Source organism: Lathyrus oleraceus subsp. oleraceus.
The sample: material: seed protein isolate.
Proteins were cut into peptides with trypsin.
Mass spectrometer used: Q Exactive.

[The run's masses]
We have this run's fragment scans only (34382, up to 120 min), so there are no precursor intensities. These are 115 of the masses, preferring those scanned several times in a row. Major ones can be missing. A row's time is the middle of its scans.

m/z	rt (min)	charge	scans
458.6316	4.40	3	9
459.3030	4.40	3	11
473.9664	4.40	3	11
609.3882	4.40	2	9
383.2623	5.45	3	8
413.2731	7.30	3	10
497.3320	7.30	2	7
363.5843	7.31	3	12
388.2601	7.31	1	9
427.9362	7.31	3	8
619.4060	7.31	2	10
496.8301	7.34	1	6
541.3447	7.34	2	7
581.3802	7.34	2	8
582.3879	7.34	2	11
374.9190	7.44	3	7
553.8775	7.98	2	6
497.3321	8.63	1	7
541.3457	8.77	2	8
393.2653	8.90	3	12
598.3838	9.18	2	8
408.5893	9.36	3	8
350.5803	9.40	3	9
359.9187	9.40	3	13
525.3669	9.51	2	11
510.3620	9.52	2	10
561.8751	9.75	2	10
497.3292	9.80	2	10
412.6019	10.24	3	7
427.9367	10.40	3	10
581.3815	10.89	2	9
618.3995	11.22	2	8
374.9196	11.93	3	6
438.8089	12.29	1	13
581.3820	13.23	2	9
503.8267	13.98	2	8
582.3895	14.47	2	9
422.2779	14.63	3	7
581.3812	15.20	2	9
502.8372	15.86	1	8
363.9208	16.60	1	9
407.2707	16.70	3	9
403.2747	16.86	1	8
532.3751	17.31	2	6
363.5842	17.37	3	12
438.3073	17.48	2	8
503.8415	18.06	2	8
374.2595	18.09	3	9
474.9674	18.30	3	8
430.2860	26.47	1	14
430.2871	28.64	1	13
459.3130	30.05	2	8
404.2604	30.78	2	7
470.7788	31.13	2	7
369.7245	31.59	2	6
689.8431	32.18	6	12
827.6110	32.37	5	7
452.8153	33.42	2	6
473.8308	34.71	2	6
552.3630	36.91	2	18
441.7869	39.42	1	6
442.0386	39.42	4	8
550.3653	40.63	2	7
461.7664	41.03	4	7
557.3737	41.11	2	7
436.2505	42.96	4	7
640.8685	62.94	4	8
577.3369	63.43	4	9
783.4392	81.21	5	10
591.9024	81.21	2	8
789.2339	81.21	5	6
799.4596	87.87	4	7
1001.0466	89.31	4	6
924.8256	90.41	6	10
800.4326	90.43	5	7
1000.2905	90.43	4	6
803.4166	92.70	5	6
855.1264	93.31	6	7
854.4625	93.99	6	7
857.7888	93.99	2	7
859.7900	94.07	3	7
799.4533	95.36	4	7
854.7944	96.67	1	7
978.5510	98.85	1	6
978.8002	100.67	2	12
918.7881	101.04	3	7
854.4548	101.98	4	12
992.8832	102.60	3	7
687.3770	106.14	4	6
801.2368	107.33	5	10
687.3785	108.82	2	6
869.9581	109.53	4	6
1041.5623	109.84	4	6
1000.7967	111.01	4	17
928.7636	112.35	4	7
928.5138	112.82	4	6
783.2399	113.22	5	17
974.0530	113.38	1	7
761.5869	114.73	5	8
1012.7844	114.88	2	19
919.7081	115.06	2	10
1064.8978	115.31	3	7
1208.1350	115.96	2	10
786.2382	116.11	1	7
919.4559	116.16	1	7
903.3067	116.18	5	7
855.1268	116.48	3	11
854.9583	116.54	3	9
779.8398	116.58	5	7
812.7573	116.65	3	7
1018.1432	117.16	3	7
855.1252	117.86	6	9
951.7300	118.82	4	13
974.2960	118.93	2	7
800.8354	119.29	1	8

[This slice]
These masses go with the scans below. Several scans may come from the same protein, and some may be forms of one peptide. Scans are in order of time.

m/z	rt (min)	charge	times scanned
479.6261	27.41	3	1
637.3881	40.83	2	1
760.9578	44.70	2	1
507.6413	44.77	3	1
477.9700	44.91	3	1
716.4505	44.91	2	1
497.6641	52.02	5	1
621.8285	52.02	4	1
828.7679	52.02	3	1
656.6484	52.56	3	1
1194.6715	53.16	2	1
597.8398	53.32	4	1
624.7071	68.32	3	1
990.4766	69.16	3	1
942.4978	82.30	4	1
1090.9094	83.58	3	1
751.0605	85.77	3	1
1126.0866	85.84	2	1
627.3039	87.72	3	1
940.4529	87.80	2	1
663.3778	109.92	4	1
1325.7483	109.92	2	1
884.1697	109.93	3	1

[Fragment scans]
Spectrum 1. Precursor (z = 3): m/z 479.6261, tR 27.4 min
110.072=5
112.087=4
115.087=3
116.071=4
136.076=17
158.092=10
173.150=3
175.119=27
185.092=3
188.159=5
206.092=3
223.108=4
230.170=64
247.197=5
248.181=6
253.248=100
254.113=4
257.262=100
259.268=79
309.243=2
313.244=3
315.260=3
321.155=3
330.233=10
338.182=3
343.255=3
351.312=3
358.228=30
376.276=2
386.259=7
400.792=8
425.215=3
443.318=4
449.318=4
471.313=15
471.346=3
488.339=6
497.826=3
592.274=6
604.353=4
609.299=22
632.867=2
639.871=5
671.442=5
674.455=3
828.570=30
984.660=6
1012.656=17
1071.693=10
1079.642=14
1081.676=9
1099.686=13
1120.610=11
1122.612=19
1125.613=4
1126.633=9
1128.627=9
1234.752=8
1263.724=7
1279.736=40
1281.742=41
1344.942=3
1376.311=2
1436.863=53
Peaks accounted for:
  175.12 y1 +R
  338.18 y2 +Y
  425.22 y3 +S
  609.30 y5 +PS
  1079.64 y7 +IK[+229.1629]
  358.23 b1 +[+229.1629]-Q
  471.31 b2 +I
  828.57 b3 +K[+229.1629]
  1012.66 b5 +PS
  1099.69 b6 +S
  158.09 y1-NH3
  321.16 y2-NH3
  592.27 y5-NH3
  497.83 b5-H2O++
  1081.68 b6-H2O
  330.23 a1
  443.32 a2
  984.66 a5
  1071.69 a6
  1436.86 precursor
  112.09 imm. R-NH3
  136.08 imm. Y
  230.17 cleaved tag
Putative peptide: [+229.1629]-QIK[+229.1629]PSSYR (0.99)

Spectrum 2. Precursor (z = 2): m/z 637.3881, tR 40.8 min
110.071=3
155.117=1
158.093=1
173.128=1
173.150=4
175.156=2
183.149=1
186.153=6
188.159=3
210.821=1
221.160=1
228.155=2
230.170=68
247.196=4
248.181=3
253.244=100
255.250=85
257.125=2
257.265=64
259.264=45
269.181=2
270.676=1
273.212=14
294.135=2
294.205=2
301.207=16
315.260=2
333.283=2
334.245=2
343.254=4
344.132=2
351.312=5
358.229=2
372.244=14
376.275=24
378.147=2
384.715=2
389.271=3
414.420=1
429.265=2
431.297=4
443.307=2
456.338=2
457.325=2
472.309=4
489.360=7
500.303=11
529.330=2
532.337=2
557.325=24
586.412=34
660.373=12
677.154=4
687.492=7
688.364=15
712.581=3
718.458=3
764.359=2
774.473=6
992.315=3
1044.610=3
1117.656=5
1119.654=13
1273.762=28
Peaks accounted for:
  376.28 y1 +K[+229.1629]
  489.36 y2 +L
  586.41 y3 +P
  774.47 y5 +GM
  301.21 b1 +[+229.1629]-A
  372.24 b2 +A
  500.30 b3 +Q
  557.33 b4 +G
  688.36 b5 +M
  273.21 a1
  472.31 a3
  529.33 a4
  660.37 a5
  1273.76 precursor
  257.13 int(AQG)
  230.17 cleaved tag
Putative peptide: [+229.1629]-AAQGMPLK[+229.1629] (0.99)

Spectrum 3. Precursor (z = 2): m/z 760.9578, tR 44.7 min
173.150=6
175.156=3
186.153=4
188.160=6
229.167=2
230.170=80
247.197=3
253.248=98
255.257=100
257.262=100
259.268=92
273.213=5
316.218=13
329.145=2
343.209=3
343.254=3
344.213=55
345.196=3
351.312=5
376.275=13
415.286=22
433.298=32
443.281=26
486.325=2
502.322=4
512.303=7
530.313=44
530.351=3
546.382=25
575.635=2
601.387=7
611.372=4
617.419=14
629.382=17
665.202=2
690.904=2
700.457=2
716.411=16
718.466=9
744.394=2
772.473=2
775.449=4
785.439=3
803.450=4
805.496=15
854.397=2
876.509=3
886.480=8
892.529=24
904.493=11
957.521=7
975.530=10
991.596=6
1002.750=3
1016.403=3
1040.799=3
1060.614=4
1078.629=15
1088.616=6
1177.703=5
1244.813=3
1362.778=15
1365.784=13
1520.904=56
Peaks accounted for:
  376.28 y1 +K[+229.1629]
  433.30 y2 +G
  546.38 y3 +L
  617.42 y4 +A
  718.47 y5 +T
  805.50 y6 +S
  892.53 y7 +S
  991.60 y8 +V
  1078.63 y9 +S
  1177.70 y10 +V
  344.21 b1 +[+229.1629]-N
  443.28 b2 +V
  530.31 b3 +S
  629.38 b4 +V
  716.41 b5 +S
  803.45 b6 +S
  904.49 b7 +T
  975.53 b8 +A
  1088.62 b9 +L
  700.46 y5-H2O
  1060.61 y9-H2O
  512.30 b3-H2O
  611.37 b4-H2O
  785.44 b6-H2O
  886.48 b7-H2O
  957.52 b8-H2O
  316.22 a1
  415.29 a2
  502.32 a3
  601.39 a4
  775.45 a6
  1520.90 precursor
  230.17 cleaved tag
Putative peptide: [+229.1629]-NVSVSSTALGK[+229.1629] (0.99)

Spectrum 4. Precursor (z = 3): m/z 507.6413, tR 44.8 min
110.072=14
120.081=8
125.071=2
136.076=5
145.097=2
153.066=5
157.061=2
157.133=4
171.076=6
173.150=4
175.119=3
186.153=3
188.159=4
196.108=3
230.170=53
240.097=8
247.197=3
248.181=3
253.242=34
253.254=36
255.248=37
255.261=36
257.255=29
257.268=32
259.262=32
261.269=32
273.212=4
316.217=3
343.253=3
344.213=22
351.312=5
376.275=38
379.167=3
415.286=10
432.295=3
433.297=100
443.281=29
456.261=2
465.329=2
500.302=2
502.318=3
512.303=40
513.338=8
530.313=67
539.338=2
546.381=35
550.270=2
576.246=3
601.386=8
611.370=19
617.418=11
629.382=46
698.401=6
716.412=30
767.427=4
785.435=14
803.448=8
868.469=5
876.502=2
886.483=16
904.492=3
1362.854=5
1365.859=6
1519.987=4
The same neutral mass as scan 3, in a different charge state and at about the same time. Recurring here: that scan's b4, b5, b6, b7, y1, y2, y3 and y4.
Peaks accounted for:
  376.28 y1 +K[+229.1629]
  433.30 y2 +G
  546.38 y3 +L
  617.42 y4 +A
  344.21 b1 +[+229.1629]-N
  443.28 b2 +V
  530.31 b3 +S
  629.38 b4 +V
  716.41 b5 +S
  803.45 b6 +S
  904.49 b7 +T
  512.30 b3-H2O
  611.37 b4-H2O
  698.40 b5-H2O
  785.44 b6-H2O
  886.48 b7-H2O
  316.22 a1
  415.29 a2
  502.32 a3
  601.39 a4
  876.50 a7
  230.17 cleaved tag
Putative peptide: [+229.1629]-NVSVSSTALGK[+229.1629] (0.99)

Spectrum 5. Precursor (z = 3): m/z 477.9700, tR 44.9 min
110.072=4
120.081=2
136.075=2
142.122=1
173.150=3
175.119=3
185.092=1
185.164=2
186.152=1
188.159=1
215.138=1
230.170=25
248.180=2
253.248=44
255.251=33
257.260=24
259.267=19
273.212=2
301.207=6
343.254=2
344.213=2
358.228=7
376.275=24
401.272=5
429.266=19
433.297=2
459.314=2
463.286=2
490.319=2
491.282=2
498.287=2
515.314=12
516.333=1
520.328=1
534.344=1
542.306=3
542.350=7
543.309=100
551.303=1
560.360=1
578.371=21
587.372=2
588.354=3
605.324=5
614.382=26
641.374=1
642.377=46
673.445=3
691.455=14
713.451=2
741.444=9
Peaks accounted for:
  376.28 y1 +K[+229.1629]
  578.37 y3 +TT
  691.46 y4 +L
  301.21 b1 +[+229.1629]-A
  358.23 b2 +G
  429.27 b3 +A
  543.31 b4 +N
  642.38 b5 +V
  741.44 b6 +V
  459.31 y2-H2O
  560.36 y3-H2O
  673.45 y4-H2O
  273.21 a1
  401.27 a3
  515.31 a4
  614.38 a5
  713.45 a6
  215.14 int(LT)
  230.17 cleaved tag
Putative peptide: [+229.1629]-AGANVVLTTK[+229.1629] (0.99)

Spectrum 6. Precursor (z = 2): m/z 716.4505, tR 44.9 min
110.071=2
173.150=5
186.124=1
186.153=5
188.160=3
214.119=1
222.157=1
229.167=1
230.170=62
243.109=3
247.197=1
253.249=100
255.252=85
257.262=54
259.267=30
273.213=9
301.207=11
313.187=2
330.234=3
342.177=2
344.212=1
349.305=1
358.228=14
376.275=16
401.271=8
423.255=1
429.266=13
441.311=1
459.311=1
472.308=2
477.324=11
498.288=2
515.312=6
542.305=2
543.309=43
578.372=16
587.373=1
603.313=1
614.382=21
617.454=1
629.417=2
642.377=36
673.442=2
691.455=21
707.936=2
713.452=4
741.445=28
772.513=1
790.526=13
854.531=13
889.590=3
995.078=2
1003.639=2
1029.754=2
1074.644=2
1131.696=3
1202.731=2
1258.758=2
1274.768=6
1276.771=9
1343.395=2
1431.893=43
Same neutral mass as scan 5, at another charge and at about the same time. Shared peaks include that scan's b2, b3, b4, b5, b6, y1, y3 and y4.
Peaks accounted for:
  376.28 y1 +K[+229.1629]
  477.32 y2 +T
  578.37 y3 +T
  691.46 y4 +L
  790.53 y5 +V
  889.59 y6 +V
  1003.64 y7 +N
  1131.70 y9 +GA
  301.21 b1 +[+229.1629]-A
  358.23 b2 +G
  429.27 b3 +A
  543.31 b4 +N
  642.38 b5 +V
  741.45 b6 +V
  854.53 b7 +L
  459.31 y2-H2O
  673.44 y4-H2O
  772.51 y5-H2O
  273.21 a1
  330.23 a2
  401.27 a3
  515.31 a4
  614.38 a5
  713.45 a6
  707.94 precursor-NH3++
  1431.89 precursor
  243.11 int(GAN)
  313.19 int(NVV)
  342.18 int(GANV)
  230.17 cleaved tag
Putative peptide: [+229.1629]-AGANVVLTTK[+229.1629] (0.99)

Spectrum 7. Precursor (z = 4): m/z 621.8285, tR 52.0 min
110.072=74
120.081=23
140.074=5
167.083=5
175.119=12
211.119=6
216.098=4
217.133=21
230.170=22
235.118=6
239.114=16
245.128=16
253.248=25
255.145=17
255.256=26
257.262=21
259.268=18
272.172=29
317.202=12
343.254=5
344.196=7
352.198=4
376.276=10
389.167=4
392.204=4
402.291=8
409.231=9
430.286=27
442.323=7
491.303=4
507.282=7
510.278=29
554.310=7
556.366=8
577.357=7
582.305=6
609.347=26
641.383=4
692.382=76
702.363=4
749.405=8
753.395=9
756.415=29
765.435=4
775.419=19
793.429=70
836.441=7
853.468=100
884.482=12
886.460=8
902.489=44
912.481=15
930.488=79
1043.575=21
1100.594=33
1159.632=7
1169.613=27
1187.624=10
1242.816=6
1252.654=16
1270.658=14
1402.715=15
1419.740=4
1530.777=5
Peaks accounted for:
  175.12 y1 +R
  272.17 y2 +P
  409.23 y3 +H
  510.28 y4 +T
  609.35 y5 +V
  756.42 y6 +F
  853.47 y7 +P
  317.20 b1 +[+229.1629]-S
  430.29 b2 +I
  577.36 b3 +F
  692.38 b4 +D
  793.43 b5 +T
  930.49 b6 +H
  1043.58 b7 +L
  1100.59 b8 +G
  1187.62 b9 +S
  1402.72 b11 +TN
  1530.78 b12 +Q
  255.15 y2-NH3
  392.20 y3-NH3
  836.44 y7-NH3
  775.42 b5-H2O
  912.48 b6-H2O
  1169.61 b9-H2O
  1270.66 b10-H2O
  402.29 a2
  765.44 a5
  902.49 a6
  1159.63 a9
  211.12 int(TH-CO)
  216.10 int(TN)
  217.13 int(PF-CO)
  235.12 int(HP)
  239.11 int(TH)
  245.13 int(PF)
  344.20 int(PFV)
  352.20 int(THL)
  582.31 int(PFVTH)
  110.07 imm. H
  120.08 imm. F
  230.17 cleaved tag
Putative peptide: [+229.1629]-SIFDTHLGSTNQTPFVTHPR (0.99)

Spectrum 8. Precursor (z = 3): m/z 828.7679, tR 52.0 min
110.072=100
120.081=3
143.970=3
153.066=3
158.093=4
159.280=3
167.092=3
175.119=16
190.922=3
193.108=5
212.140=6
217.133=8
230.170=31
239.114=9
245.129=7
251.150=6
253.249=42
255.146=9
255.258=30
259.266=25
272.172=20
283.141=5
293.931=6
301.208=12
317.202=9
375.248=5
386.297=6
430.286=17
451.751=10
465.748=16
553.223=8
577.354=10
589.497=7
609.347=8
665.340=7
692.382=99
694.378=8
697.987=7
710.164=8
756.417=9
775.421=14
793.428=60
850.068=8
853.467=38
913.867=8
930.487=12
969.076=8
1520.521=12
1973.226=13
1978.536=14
The same neutral mass as scan 7, in a different charge state and at about the same time. The peaks in common include that scan's b4, b5, b6, y1, y2, y5, y6 and y7.
Peaks accounted for:
  175.12 y1 +R
  272.17 y2 +P
  609.35 y5 +VTH
  756.42 y6 +F
  853.47 y7 +P
  317.20 b1 +[+229.1629]-S
  430.29 b2 +I
  577.35 b3 +F
  692.38 b4 +D
  793.43 b5 +T
  930.49 b6 +H
  465.75 b6++
  158.09 y1-NH3
  255.15 y2-NH3
  775.42 b5-H2O
  217.13 int(PF-CO)
  239.11 int(TH)
  245.13 int(PF)
  251.15 int(HL)
  110.07 imm. H
  120.08 imm. F
  230.17 cleaved tag
Putative peptide: [+229.1629]-SIFDTHLGSTNQTPFVTHPR (0.99)

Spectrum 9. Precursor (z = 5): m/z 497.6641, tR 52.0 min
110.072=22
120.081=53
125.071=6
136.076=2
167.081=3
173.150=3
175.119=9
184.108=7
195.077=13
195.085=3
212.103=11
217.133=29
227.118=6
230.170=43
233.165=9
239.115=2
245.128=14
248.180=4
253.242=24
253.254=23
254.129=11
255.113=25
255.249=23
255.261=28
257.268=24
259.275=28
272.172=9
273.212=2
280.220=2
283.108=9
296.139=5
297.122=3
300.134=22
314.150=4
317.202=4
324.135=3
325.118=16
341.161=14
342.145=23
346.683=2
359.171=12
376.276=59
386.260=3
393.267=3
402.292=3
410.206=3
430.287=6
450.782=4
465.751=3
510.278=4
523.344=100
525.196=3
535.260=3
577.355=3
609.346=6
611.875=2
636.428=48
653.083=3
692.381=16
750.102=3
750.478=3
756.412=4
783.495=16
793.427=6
Same neutral mass as scan 7, at another charge and at about the same time. Shared peaks include scan 7's b3, b4, b5, y1, y2, y4, y5 and y6.
Peaks accounted for:
  175.12 y1 +R
  272.17 y2 +P
  510.28 y4 +TH
  609.35 y5 +V
  756.41 y6 +F
  317.20 b1 +[+229.1629]-S
  430.29 b2 +I
  577.36 b3 +F
  692.38 b4 +D
  793.43 b5 +T
  465.75 b6++ +H
  402.29 a2
  110.07 imm. H
  120.08 imm. F
  230.17 cleaved tag
Putative peptide: [+229.1629]-SIFDTHLGSTNQTPFVTHPR (0.99)

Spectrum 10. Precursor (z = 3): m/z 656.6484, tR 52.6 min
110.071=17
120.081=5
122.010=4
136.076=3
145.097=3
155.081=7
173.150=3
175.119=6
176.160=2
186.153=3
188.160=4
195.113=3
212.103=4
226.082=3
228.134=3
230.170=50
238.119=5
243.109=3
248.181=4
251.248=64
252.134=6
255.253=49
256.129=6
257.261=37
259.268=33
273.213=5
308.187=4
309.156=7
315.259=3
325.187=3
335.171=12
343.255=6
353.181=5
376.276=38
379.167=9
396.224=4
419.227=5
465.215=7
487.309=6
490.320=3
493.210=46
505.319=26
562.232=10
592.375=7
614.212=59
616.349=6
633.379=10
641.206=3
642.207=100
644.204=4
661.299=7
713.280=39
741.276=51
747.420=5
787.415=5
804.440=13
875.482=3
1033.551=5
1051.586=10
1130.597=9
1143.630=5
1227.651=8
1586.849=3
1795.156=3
Peaks accounted for:
  376.28 y1 +K[+229.1629]
  505.32 y2 +E
  633.38 y3 +Q
  747.42 y4 +N
  804.44 y5 +G
  875.48 y6 +A
  1033.55 y8 +GT
  1130.60 y9 +P
  1227.65 y10 +P
  379.17 b1 +[+229.1629]-C[+45.9877]
  493.21 b2 +N
  642.21 b3 +C[+45.9877]
  741.28 b4 +V
  487.31 y2-H2O
  616.35 y3-NH3
  308.19 y3-H2O++
  787.42 y5-NH3
  465.22 a2
  614.21 a3
  713.28 a4
  155.08 int(PG)
  195.11 int(PP)
  238.12 int(PGT-H2O)
  243.11 int(NQ)
  252.13 int(PPG)
  256.13 int(PGT)
  353.18 int(PPGT)
  230.17 cleaved tag
Putative peptide: [+229.1629]-C[+45.9877]NC[+45.9877]VPPGTAGNQEK[+229.1629] (0.90)

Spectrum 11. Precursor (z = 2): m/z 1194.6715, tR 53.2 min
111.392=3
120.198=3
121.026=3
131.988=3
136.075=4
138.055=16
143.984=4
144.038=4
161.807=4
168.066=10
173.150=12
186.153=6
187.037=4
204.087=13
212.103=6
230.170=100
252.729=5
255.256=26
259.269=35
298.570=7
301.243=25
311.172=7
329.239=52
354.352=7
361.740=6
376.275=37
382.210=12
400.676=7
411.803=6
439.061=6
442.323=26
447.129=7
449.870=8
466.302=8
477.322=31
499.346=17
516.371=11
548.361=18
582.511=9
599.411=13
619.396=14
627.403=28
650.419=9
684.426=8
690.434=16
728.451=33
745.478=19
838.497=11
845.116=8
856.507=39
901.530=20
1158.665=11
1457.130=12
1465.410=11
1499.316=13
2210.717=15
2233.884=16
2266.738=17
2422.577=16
Peaks accounted for:
  376.28 y1 +K[+229.1629]
  477.32 y2 +T
  548.36 y3 +A
  619.40 y4 +A
  690.43 y5 +A
  329.24 b1 +[+229.1629]-V
  442.32 b2 +L
  499.35 b3 +G
  627.40 b4 +Q
  728.45 b5 +T
  856.51 b6 +Q
  901.53 y7-CH4SO
  1158.67 y10-CH4SO
  838.50 b6-H2O
  301.24 a1
  599.41 a4
  212.10 int(PGG)
  311.17 int(PGGV)
  382.21 int(PGGVA)
  230.17 cleaved tag
Putative peptide: [+229.1629]-VLGQTQPGGVASVM[+15.9949]QAAATK[+229.1629] (0.99)

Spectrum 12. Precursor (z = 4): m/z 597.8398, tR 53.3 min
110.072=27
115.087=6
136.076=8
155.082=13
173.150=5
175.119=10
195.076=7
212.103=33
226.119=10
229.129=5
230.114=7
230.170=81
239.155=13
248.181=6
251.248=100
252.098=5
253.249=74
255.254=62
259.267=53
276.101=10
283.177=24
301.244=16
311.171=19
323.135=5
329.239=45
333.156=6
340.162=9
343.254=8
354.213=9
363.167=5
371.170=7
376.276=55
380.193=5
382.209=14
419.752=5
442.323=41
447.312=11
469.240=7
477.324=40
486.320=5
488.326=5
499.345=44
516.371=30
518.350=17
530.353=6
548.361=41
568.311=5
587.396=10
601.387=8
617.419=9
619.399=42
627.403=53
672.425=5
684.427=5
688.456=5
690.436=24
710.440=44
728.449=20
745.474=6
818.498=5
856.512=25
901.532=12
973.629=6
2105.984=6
The same neutral mass as scan 11, in a different charge state and at about the same time. Recurring here: scan 11's b4, b5, b6, y1, y2, y3, y4 and y5.
Peaks accounted for:
  376.28 y1 +K[+229.1629]
  477.32 y2 +T
  548.36 y3 +A
  619.40 y4 +A
  690.44 y5 +A
  818.50 y6 +Q
  329.24 b1 +[+229.1629]-V
  442.32 b2 +L
  499.35 b3 +G
  627.40 b4 +Q
  728.45 b5 +T
  856.51 b6 +Q
  530.35 y3-H2O
  601.39 y4-H2O
  672.43 y5-H2O
  901.53 y7-CH4SO
  710.44 b5-H2O
  301.24 a1
  212.10 int(PGG)
  311.17 int(PGGV)
  340.16 int(QPGG)
  382.21 int(PGGVA)
  469.24 int(PGGVAS)
  230.17 cleaved tag
Putative peptide: [+229.1629]-VLGQTQPGGVASVM[+15.9949]QAAATK[+229.1629] (0.98)

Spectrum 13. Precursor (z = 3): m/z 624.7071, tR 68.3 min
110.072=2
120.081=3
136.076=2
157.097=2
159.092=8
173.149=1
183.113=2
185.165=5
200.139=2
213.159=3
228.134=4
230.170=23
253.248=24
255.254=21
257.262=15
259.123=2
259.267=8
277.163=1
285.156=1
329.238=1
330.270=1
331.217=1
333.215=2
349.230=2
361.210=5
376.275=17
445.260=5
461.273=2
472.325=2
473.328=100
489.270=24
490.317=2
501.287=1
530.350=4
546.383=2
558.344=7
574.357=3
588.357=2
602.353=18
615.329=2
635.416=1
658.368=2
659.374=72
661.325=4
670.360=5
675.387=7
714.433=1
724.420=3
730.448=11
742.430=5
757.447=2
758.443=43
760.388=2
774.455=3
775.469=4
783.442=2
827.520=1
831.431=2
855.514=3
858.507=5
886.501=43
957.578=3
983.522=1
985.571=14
Peaks accounted for:
  376.28 y1 +K[+229.1629]
  473.33 y2 +P
  588.36 y3 +D
  675.39 y4 +S
  774.46 y5 +V
  361.21 b1 +[+229.1629]-M
  489.27 b2 +Q
  602.35 b3 +L
  659.37 b4 +G
  758.44 b5 +V
  886.50 b6 +Q
  985.57 b7 +V
  333.22 a1
  461.27 a2
  574.36 a3
  730.45 a5
  858.51 a6
  957.58 a7
  157.10 int(GV)
  185.17 int(VL-CO)
  200.14 int(VQ-CO)
  213.16 int(VL)
  228.13 int(VQ)
  285.16 int(GVQ)
  230.17 cleaved tag
Putative peptide: [+229.1629]-MQLGVQVLVSDPK[+229.1629] (0.99)
Another precursor seems to contribute: [+229.1629]-TNIPSIWAVGDVTNR [z=3] - b2 445.26, b3 558.34, y6 661.33, b5 742.43, y8 831.43, b6 855.51

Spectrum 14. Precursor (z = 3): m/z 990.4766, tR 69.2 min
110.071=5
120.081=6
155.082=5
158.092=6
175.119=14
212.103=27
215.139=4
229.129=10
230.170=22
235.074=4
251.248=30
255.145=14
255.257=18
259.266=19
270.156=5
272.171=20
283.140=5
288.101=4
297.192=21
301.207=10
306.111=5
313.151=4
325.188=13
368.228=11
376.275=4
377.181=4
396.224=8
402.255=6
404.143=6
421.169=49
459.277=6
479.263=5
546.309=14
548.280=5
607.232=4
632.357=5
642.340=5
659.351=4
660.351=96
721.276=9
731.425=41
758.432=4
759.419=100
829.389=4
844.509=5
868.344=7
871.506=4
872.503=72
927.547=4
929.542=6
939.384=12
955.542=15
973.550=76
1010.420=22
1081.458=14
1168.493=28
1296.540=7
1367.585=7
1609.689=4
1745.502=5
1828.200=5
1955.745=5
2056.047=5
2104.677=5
Peaks accounted for:
  175.12 y1 +R
  272.17 y2 +P
  421.17 y3 +C[+45.9877]
  607.23 y5 +AD
  721.28 y6 +N
  868.34 y7 +F
  939.38 y8 +A
  1010.42 y9 +A
  1081.46 y10 +A
  1168.49 y11 +S
  1296.54 y12 +Q
  1367.59 y13 +A
  301.21 b1 +[+229.1629]-A
  402.26 b2 +T
  459.28 b3 +G
  546.31 b4 +S
  660.35 b5 +N
  759.42 b6 +V
  872.50 b7 +I
  973.55 b8 +T
  158.09 y1-NH3
  255.15 y2-NH3
  404.14 y3-NH3
  642.34 b5-H2O
  955.54 b8-H2O
  632.36 a5
  731.43 a6
  844.51 a7
  155.08 int(PG)
  212.10 int(PGG)
  215.14 int(IT)
  235.07 int(SM[+15.9949])
  288.10 int(ASM[+15.9949]-H2O)
  306.11 int(ASM[+15.9949])
  313.15 int(TPGG)
  325.19 int(PGGL)
  396.22 int(PGGLA)
  120.08 imm. F
  230.17 cleaved tag
Putative peptide: [+229.1629]-ATGSNVITPGGLASM[+15.9949]AQSAAAFNADC[+45.9877]PR (0.90)

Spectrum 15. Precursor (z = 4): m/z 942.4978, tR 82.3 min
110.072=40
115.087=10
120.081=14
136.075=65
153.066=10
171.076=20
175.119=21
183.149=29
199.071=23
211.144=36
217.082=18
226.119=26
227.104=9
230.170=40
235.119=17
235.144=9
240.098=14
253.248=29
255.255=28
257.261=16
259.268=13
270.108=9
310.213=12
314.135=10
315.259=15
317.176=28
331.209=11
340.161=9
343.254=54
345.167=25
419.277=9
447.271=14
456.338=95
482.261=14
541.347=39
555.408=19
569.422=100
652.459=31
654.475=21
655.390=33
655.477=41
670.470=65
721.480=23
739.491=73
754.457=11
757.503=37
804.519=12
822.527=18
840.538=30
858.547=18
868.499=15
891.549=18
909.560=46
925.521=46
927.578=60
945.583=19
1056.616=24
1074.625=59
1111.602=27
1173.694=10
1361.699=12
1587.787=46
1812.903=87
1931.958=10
Peaks accounted for:
  175.12 y1 +R
  331.21 y3 +GV
  541.35 y5 +PI
  655.39 y6 +N
  754.46 y7 +V
  868.50 y8 +N
  925.52 y9 +G
  1111.60 y10 +W
  1361.70 y12 +SY
  1587.79 y14 +PE
  1812.90 y16 +PQ
  343.25 b1 +[+229.1629]-I
  456.34 b2 +L
  569.42 b3 +L
  670.47 b4 +T
  757.50 b5 +S
  858.55 b6 +T
  945.58 b7 +S
  1074.63 b8 +E
  1173.69 b9 +V
  1931.96 y17-H2O
  652.46 b4-H2O
  739.49 b5-H2O
  840.54 b6-H2O
  927.58 b7-H2O
  1056.62 b8-H2O
  315.26 a1
  183.15 int(PL-CO)
  199.07 int(SE-H2O)
  211.14 int(PL)
  217.08 int(SE)
  226.12 int(PQ)
  227.10 int(PE)
  235.12 int(HP)
  270.11 int(GDP)
  310.21 int(PLV)
  314.14 int(PES)
  447.27 int(PLVH)
  110.07 imm. H
  136.08 imm. Y
  230.17 cleaved tag
Putative peptide: [+229.1629]-ILLTSTSEVYGDPLVHPQPESYWGNVNPIGVR (0.99)

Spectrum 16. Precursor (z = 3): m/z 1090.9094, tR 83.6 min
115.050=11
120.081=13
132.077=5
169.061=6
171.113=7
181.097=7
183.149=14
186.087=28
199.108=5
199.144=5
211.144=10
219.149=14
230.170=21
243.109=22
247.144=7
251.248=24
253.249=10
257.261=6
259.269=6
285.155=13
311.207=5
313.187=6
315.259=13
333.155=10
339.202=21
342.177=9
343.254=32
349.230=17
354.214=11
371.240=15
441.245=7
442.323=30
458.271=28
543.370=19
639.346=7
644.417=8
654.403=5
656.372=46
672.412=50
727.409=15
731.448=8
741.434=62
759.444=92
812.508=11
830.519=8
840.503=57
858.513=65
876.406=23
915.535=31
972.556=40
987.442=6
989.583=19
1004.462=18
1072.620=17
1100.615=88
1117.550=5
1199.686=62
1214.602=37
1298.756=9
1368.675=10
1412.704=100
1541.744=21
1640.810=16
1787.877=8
Peaks accounted for:
  371.24 y3 +PVR
  458.27 y4 +S
  656.37 y6 +PT
  727.41 y7 +A
  876.41 y8 +C[+45.9877]
  1004.46 y9 +Q
  1117.55 y10 +L
  1214.60 y11 +P
  1412.70 y13 +PT
  1541.74 y14 +E
  1640.81 y15 +V
  1787.88 y16 +F
  343.25 b1 +[+229.1629]-I
  442.32 b2 +V
  543.37 b3 +T
  672.41 b4 +E
  759.44 b5 +S
  858.51 b6 +V
  915.54 b7 +G
  972.56 b8 +G
  1100.62 b9 +Q
  1199.69 b10 +V
  1298.76 b11 +V
  354.21 y3-NH3
  441.25 y4-NH3
  639.35 y6-NH3
  987.44 y9-NH3
  654.40 b4-H2O
  741.43 b5-H2O
  840.50 b6-H2O
  315.26 a1
  644.42 a4
  731.45 a5
  830.52 a6
  1072.62 a9
  115.05 int(GG)
  171.11 int(PT-CO)
  181.10 int(PT-H2O)
  183.15 int(PL-CO)
  186.09 int(GQ)
  199.11 int(PT)
  199.14 int(VV)
  211.14 int(PL)
  219.15 int(FV-CO)
  243.11 int(GGQ)
  247.14 int(FV)
  285.16 int(GQV)
  333.16 int(GQF)
  339.20 int(PLQ)
  342.18 int(VGGQ)
  120.08 imm. F
  230.17 cleaved tag
Putative peptide: [+229.1629]-IVTESVGGQVVGQFVEPTPLQC[+45.9877]APTSPVR (0.90)

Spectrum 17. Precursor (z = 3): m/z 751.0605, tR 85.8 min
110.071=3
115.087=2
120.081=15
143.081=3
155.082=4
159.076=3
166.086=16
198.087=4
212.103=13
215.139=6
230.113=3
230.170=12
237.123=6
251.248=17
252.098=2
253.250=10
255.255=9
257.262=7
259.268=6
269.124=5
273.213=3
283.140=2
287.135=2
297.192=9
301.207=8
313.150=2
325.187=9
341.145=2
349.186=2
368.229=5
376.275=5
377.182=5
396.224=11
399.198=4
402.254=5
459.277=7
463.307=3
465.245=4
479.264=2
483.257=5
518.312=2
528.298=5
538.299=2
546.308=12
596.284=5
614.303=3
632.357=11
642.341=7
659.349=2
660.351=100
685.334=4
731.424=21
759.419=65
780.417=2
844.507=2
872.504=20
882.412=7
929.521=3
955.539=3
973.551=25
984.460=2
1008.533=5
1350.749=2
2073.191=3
Against scan 14, this peptide measures about 718.25 Da lighter. Recurring here: scan 14's b1, b2, b3, b4, b5, b6, b7 and b8.
Peaks accounted for:
  166.09 y1 +F
  237.12 y2 +A
  301.21 b1 +[+229.1629]-A
  402.25 b2 +T
  459.28 b3 +G
  546.31 b4 +S
  660.35 b5 +N
  759.42 b6 +V
  872.50 b7 +I
  973.55 b8 +T
  528.30 b4-H2O
  642.34 b5-H2O
  955.54 b8-H2O
  1350.75 b13-H2O
  273.21 a1
  518.31 a4
  632.36 a5
  731.42 a6
  844.51 a7
  115.09 int(AA-CO)
  143.08 int(AA)
  155.08 int(PG)
  159.08 int(TG)
  212.10 int(PGG)
  215.14 int(IT)
  230.11 int(SAA)
  269.12 int(AQS-H2O)
  287.14 int(AQS)
  313.15 int(TPGG)
  325.19 int(PGGL)
  396.22 int(PGGLA)
  483.26 int(PGGLAS)
  120.08 imm. F
  230.17 cleaved tag
Putative peptide: [+229.1629]-ATGSNVITPGGLASMAQSAAAF (0.90)

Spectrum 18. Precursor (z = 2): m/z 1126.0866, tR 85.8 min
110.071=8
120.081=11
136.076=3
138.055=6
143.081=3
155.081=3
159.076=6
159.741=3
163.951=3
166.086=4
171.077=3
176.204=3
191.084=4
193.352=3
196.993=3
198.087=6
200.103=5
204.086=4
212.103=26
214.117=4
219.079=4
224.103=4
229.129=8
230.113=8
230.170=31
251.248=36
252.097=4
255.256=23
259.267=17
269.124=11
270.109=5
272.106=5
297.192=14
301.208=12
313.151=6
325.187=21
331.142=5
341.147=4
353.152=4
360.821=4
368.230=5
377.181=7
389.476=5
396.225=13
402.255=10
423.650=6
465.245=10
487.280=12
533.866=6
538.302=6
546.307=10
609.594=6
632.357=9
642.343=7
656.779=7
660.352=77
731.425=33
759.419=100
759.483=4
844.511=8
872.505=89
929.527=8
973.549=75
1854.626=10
Same neutral mass as scan 17, at another charge and at about the same time. The peaks in common include scan 17's b1, b2, b4, b5, b6, b7, b8 and y1.
Peaks accounted for:
  166.09 y1 +F
  301.21 b1 +[+229.1629]-A
  402.26 b2 +T
  546.31 b4 +GS
  660.35 b5 +N
  759.42 b6 +V
  872.51 b7 +I
  973.55 b8 +T
  642.34 b5-H2O
  632.36 a5
  731.43 a6
  844.51 a7
  143.08 int(AA)
  155.08 int(PG)
  159.08 int(TG)
  191.08 int(SM-CO)
  200.10 int(AQ)
  212.10 int(PGG)
  214.12 int(NV)
  219.08 int(SM)
  230.11 int(SAA)
  313.15 int(TPGG)
  325.19 int(PGGL)
  331.14 int(MAQ)
  396.23 int(PGGLA)
  120.08 imm. F
  230.17 cleaved tag
Putative peptide: [+229.1629]-ATGSNVITPGGLASMAQSAAAF (0.90)

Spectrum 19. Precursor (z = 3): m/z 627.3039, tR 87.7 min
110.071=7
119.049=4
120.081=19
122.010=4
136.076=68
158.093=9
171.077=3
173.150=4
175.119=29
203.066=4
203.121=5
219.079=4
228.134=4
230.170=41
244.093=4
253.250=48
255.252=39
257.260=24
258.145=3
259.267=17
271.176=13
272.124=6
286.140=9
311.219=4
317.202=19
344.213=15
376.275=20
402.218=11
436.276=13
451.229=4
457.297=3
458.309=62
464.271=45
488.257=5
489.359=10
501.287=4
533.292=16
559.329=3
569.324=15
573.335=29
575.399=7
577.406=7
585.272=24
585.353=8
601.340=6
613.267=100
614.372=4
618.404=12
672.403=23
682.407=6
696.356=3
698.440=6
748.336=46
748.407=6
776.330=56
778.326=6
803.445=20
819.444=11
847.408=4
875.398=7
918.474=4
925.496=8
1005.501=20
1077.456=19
Peaks accounted for:
  175.12 y1 +R
  458.31 y4 +GLI
  573.34 y5 +D
  672.40 y6 +V
  803.45 y7 +M
  918.47 y8 +D
  1005.50 y9 +S
  317.20 b1 +[+229.1629]-S
  464.27 b2 +F
  613.27 b3 +C[+45.9877]
  776.33 b4 +Y
  875.40 b5 +V
  1077.46 b7 +SD
  158.09 y1-NH3
  271.18 y2-NH3
  451.23 y8-NH3++
  436.28 a2
  585.27 a3
  748.34 a4
  847.41 a5
  203.07 int(SD)
  272.12 int(VDG)
  286.14 int(DGL)
  120.08 imm. F
  136.08 imm. Y
  230.17 cleaved tag
Putative peptide: [+229.1629]-SFC[+45.9877]YVSDMVDGLIR (0.90)

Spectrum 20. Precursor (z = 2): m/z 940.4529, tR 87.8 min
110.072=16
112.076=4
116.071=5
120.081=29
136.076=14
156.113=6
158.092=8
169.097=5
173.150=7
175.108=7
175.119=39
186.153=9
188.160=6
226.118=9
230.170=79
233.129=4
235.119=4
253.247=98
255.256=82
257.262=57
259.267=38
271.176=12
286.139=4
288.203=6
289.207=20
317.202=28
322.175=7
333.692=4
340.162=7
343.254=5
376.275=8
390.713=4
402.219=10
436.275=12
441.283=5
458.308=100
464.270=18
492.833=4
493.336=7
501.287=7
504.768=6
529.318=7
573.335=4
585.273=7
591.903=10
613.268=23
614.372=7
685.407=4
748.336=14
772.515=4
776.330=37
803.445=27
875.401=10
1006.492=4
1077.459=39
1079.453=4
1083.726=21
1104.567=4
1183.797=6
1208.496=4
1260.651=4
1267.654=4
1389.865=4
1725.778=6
Same neutral mass as scan 19, in a different charge state and at about the same time. Recurring here: scan 19's b3, b4, b5, b7, y1, y4, y5 and y7.
Peaks accounted for:
  175.12 y1 +R
  288.20 y2 +I
  458.31 y4 +GL
  573.34 y5 +D
  803.45 y7 +MV
  1104.57 y10 +VSD
  317.20 b1 +[+229.1629]-S
  464.27 b2 +F
  613.27 b3 +C[+45.9877]
  776.33 b4 +Y
  875.40 b5 +V
  1077.46 b7 +SD
  1208.50 b8 +M
  158.09 y1-NH3
  271.18 y2-NH3
  441.28 y4-NH3
  289.21 a1
  436.28 a2
  585.27 a3
  748.34 a4
  286.14 int(DGL)
  120.08 imm. F
  136.08 imm. Y
  230.17 cleaved tag
Putative peptide: [+229.1629]-SFC[+45.9877]YVSDMVDGLIR (0.90)

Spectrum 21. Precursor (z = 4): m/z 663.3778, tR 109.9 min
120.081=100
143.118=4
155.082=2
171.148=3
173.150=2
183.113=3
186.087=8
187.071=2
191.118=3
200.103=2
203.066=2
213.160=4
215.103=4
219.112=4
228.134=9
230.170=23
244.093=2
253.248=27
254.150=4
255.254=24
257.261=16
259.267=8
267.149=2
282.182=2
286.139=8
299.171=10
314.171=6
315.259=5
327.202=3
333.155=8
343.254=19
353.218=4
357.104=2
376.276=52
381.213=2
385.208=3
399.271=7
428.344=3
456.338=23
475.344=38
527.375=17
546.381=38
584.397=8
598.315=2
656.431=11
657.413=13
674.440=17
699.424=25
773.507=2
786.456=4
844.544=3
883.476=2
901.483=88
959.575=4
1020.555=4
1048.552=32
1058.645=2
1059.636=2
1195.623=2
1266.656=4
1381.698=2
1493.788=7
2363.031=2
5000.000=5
Peaks accounted for:
  376.28 y1 +K[+229.1629]
  475.34 y2 +V
  546.38 y3 +A
  674.44 y4 +Q
  773.51 y5 +V
  844.54 y6 +A
  959.58 y7 +D
  1058.65 y8 +V
  343.25 b1 +[+229.1629]-L
  456.34 b2 +I
  527.38 b3 +A
  584.40 b4 +G
  699.42 b5 +D
  786.46 b6 +S
  901.48 b7 +D
  1048.55 b8 +F
  1195.62 b9 +F
  1266.66 b10 +A
  1493.79 b12 +NL
  656.43 y4-H2O
  657.41 y4-NH3
  883.48 b7-H2O
  315.26 a1
  428.34 a2
  1020.56 a8
  186.09 int(AN)
  187.07 int(DA)
  191.12 int(FA-CO)
  200.10 int(QA)
  203.07 int(DS)
  213.16 int(LV)
  215.10 int(VD)
  219.11 int(FA)
  228.13 int(NL)
  244.09 int(AGD)
  286.14 int(VDA)
  299.17 int(ANL)
  314.17 int(VVD)
  327.20 int(NLV)
  333.16 int(FAN)
  385.21 int(VVDA)
  120.08 imm. F
  230.17 cleaved tag
Putative peptide: [+229.1629]-LIAGDSDFFANLVVDAVQAVK[+229.1629] (0.99)

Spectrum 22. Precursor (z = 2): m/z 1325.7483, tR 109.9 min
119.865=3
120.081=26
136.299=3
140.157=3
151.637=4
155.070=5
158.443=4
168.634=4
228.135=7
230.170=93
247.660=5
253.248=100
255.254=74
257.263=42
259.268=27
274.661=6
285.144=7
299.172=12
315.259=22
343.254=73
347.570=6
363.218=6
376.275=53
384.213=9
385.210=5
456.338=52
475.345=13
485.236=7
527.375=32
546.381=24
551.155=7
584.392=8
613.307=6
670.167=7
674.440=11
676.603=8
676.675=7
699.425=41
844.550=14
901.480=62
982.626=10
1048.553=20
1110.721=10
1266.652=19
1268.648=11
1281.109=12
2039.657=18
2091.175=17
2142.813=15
The same neutral mass as scan 21, at another charge and at about the same time. Recurring here: scan 21's b7, b8, b10, y1, y2, y3, y4 and y6.
Peaks accounted for:
  376.28 y1 +K[+229.1629]
  475.35 y2 +V
  546.38 y3 +A
  674.44 y4 +Q
  844.55 y6 +AV
  343.25 b1 +[+229.1629]-L
  456.34 b2 +I
  527.38 b3 +A
  584.39 b4 +G
  699.43 b5 +D
  901.48 b7 +SD
  1048.55 b8 +F
  1266.65 b10 +FA
  315.26 a1
  228.14 int(NL)
  299.17 int(ANL)
  385.21 int(VVDA)
  120.08 imm. F
  230.17 cleaved tag
Putative peptide: [+229.1629]-LIAGDSDFFANLVVDAVQAVK[+229.1629] (0.99)

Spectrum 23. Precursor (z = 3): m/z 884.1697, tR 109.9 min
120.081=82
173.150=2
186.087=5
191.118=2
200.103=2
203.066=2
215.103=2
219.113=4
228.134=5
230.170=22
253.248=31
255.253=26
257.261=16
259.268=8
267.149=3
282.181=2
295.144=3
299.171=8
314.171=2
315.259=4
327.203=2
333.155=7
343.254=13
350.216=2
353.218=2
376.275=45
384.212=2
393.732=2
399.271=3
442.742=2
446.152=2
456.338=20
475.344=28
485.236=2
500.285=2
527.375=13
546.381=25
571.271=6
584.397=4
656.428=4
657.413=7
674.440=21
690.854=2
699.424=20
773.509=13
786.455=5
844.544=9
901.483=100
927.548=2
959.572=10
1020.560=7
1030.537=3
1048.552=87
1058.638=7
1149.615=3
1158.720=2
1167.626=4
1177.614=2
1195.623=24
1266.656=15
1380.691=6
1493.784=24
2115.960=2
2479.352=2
Same neutral mass as scan 21, at another charge and at about the same time. Recurring here: scan 21's y1, y2, y3, y4, y5, y6, y7 and y8.
Peaks accounted for:
  376.28 y1 +K[+229.1629]
  475.34 y2 +V
  546.38 y3 +A
  674.44 y4 +Q
  773.51 y5 +V
  844.54 y6 +A
  959.57 y7 +D
  1058.64 y8 +V
  343.25 b1 +[+229.1629]-L
  456.34 b2 +I
  527.38 b3 +A
  584.40 b4 +G
  699.42 b5 +D
  786.46 b6 +S
  901.48 b7 +D
  1048.55 b8 +F
  1195.62 b9 +F
  1266.66 b10 +A
  1380.69 b11 +N
  1493.78 b12 +L
  656.43 y4-H2O
  657.41 y4-NH3
  1030.54 b8-H2O
  1177.61 b9-H2O
  315.26 a1
  1020.56 a8
  1167.63 a9
  186.09 int(AN)
  191.12 int(FA-CO)
  200.10 int(QA)
  203.07 int(DS)
  215.10 int(VD)
  219.11 int(FA)
  228.13 int(NL)
  267.15 int(FF-CO)
  295.14 int(FF)
  299.17 int(ANL)
  314.17 int(VVD)
  327.20 int(NLV)
  333.16 int(FAN)
  120.08 imm. F
  230.17 cleaved tag
Putative peptide: [+229.1629]-LIAGDSDFFANLVVDAVQAVK[+229.1629] (0.99)

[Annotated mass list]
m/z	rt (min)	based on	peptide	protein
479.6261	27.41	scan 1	[+229.1629]-QIK[+229.1629]PSSYR	UBX domain-containing protein (A0A9D5AS47)
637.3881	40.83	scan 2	[+229.1629]-AAQGMPLK[+229.1629]	T-complex protein 1 subunit alpha (A0A9D4VIY4)
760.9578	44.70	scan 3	[+229.1629]-NVSVSSTALGK[+229.1629]	UBX domain-containing protein (A0A9D5AS47)
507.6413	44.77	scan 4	[+229.1629]-NVSVSSTALGK[+229.1629]	UBX domain-containing protein (A0A9D5AS47)
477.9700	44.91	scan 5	[+229.1629]-AGANVVLTTK[+229.1629]	T-complex protein 1 subunit alpha (A0A9D4VIY4)
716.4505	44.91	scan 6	[+229.1629]-AGANVVLTTK[+229.1629]	T-complex protein 1 subunit alpha (A0A9D4VIY4)
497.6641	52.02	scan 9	[+229.1629]-SIFDTHLGSTNQTPFVTHPR	UBX domain-containing protein (A0A9D5AS47)
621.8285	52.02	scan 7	[+229.1629]-SIFDTHLGSTNQTPFVTHPR	UBX domain-containing protein (A0A9D5AS47)
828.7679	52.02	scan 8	[+229.1629]-SIFDTHLGSTNQTPFVTHPR	UBX domain-containing protein (A0A9D5AS47)
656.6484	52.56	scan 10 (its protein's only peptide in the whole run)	[+229.1629]-C[+45.9877]NC[+45.9877]VPPGTAGNQEK[+229.1629]	Gibberellin-regulated protein 1 (A0A9D5A3D2) (rests on one peptide)
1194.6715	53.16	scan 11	[+229.1629]-VLGQTQPGGVASVM[+15.9949]QAAATK[+229.1629]	SMP domain-containing protein (A0A9D4WHP1)
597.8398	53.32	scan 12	[+229.1629]-VLGQTQPGGVASVM[+15.9949]QAAATK[+229.1629]	SMP domain-containing protein (A0A9D4WHP1)
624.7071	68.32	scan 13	[+229.1629]-MQLGVQVLVSDPK[+229.1629]	T-complex protein 1 subunit alpha (A0A9D4VIY4)
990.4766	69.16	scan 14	[+229.1629]-ATGSNVITPGGLASM[+15.9949]AQSAAAFNADC[+45.9877]PR	SMP domain-containing protein (A0A9D4WHP1)
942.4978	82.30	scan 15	[+229.1629]-ILLTSTSEVYGDPLVHPQPESYWGNVNPIGVR	UDP-glucuronate decarboxylase (A0A9D4X711)
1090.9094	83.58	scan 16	[+229.1629]-IVTESVGGQVVGQFVEPTPLQC[+45.9877]APTSPVR	SMP domain-containing protein (A0A9D4WHP1)
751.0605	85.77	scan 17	[+229.1629]-ATGSNVITPGGLASMAQSAAAF	SMP domain-containing protein (A0A9D4WHP1)
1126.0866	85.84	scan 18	[+229.1629]-ATGSNVITPGGLASMAQSAAAF	SMP domain-containing protein (A0A9D4WHP1)
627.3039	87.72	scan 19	[+229.1629]-SFC[+45.9877]YVSDMVDGLIR	UDP-glucuronate decarboxylase (A0A9D4X711)
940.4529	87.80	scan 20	[+229.1629]-SFC[+45.9877]YVSDMVDGLIR	UDP-glucuronate decarboxylase (A0A9D4X711)
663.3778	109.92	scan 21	[+229.1629]-LIAGDSDFFANLVVDAVQAVK[+229.1629]	T-complex protein 1 subunit alpha (A0A9D4VIY4)
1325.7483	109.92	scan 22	[+229.1629]-LIAGDSDFFANLVVDAVQAVK[+229.1629]	T-complex protein 1 subunit alpha (A0A9D4VIY4)
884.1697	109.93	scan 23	[+229.1629]-LIAGDSDFFANLVVDAVQAVK[+229.1629]	T-complex protein 1 subunit alpha (A0A9D4VIY4)

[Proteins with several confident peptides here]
- Scans 1, 3, 4, 7, 8 and 9: 3 peptides of UBX domain-containing protein (KIW84_042067, A0A9D5AS47). These scans cover residues 99-118, 325-335 and 541-548 of its 584 residues.
- Scans 2, 5, 6, 13, 21, 22 and 23: 4 peptides of T-complex protein 1 subunit alpha (KIW84_071694, A0A9D4VIY4). These scans cover residues 163-183, 224-231, 249-261 and 284-293 of its 544 residues.
- Scans 11, 12, 14, 16, 17 and 18: 4 peptides of SMP domain-containing protein (KIW84_065611, A0A9D4WHP1). These scans cover residues 47-66, 99-127 and 164-191 of its 259 residues.
- Scans 15, 19 and 20: 2 peptides of UDP-glucuronate decarboxylase (KIW84_057832, A0A9D4X711). These scans cover residues 142-173 and 243-256 of its 346 residues.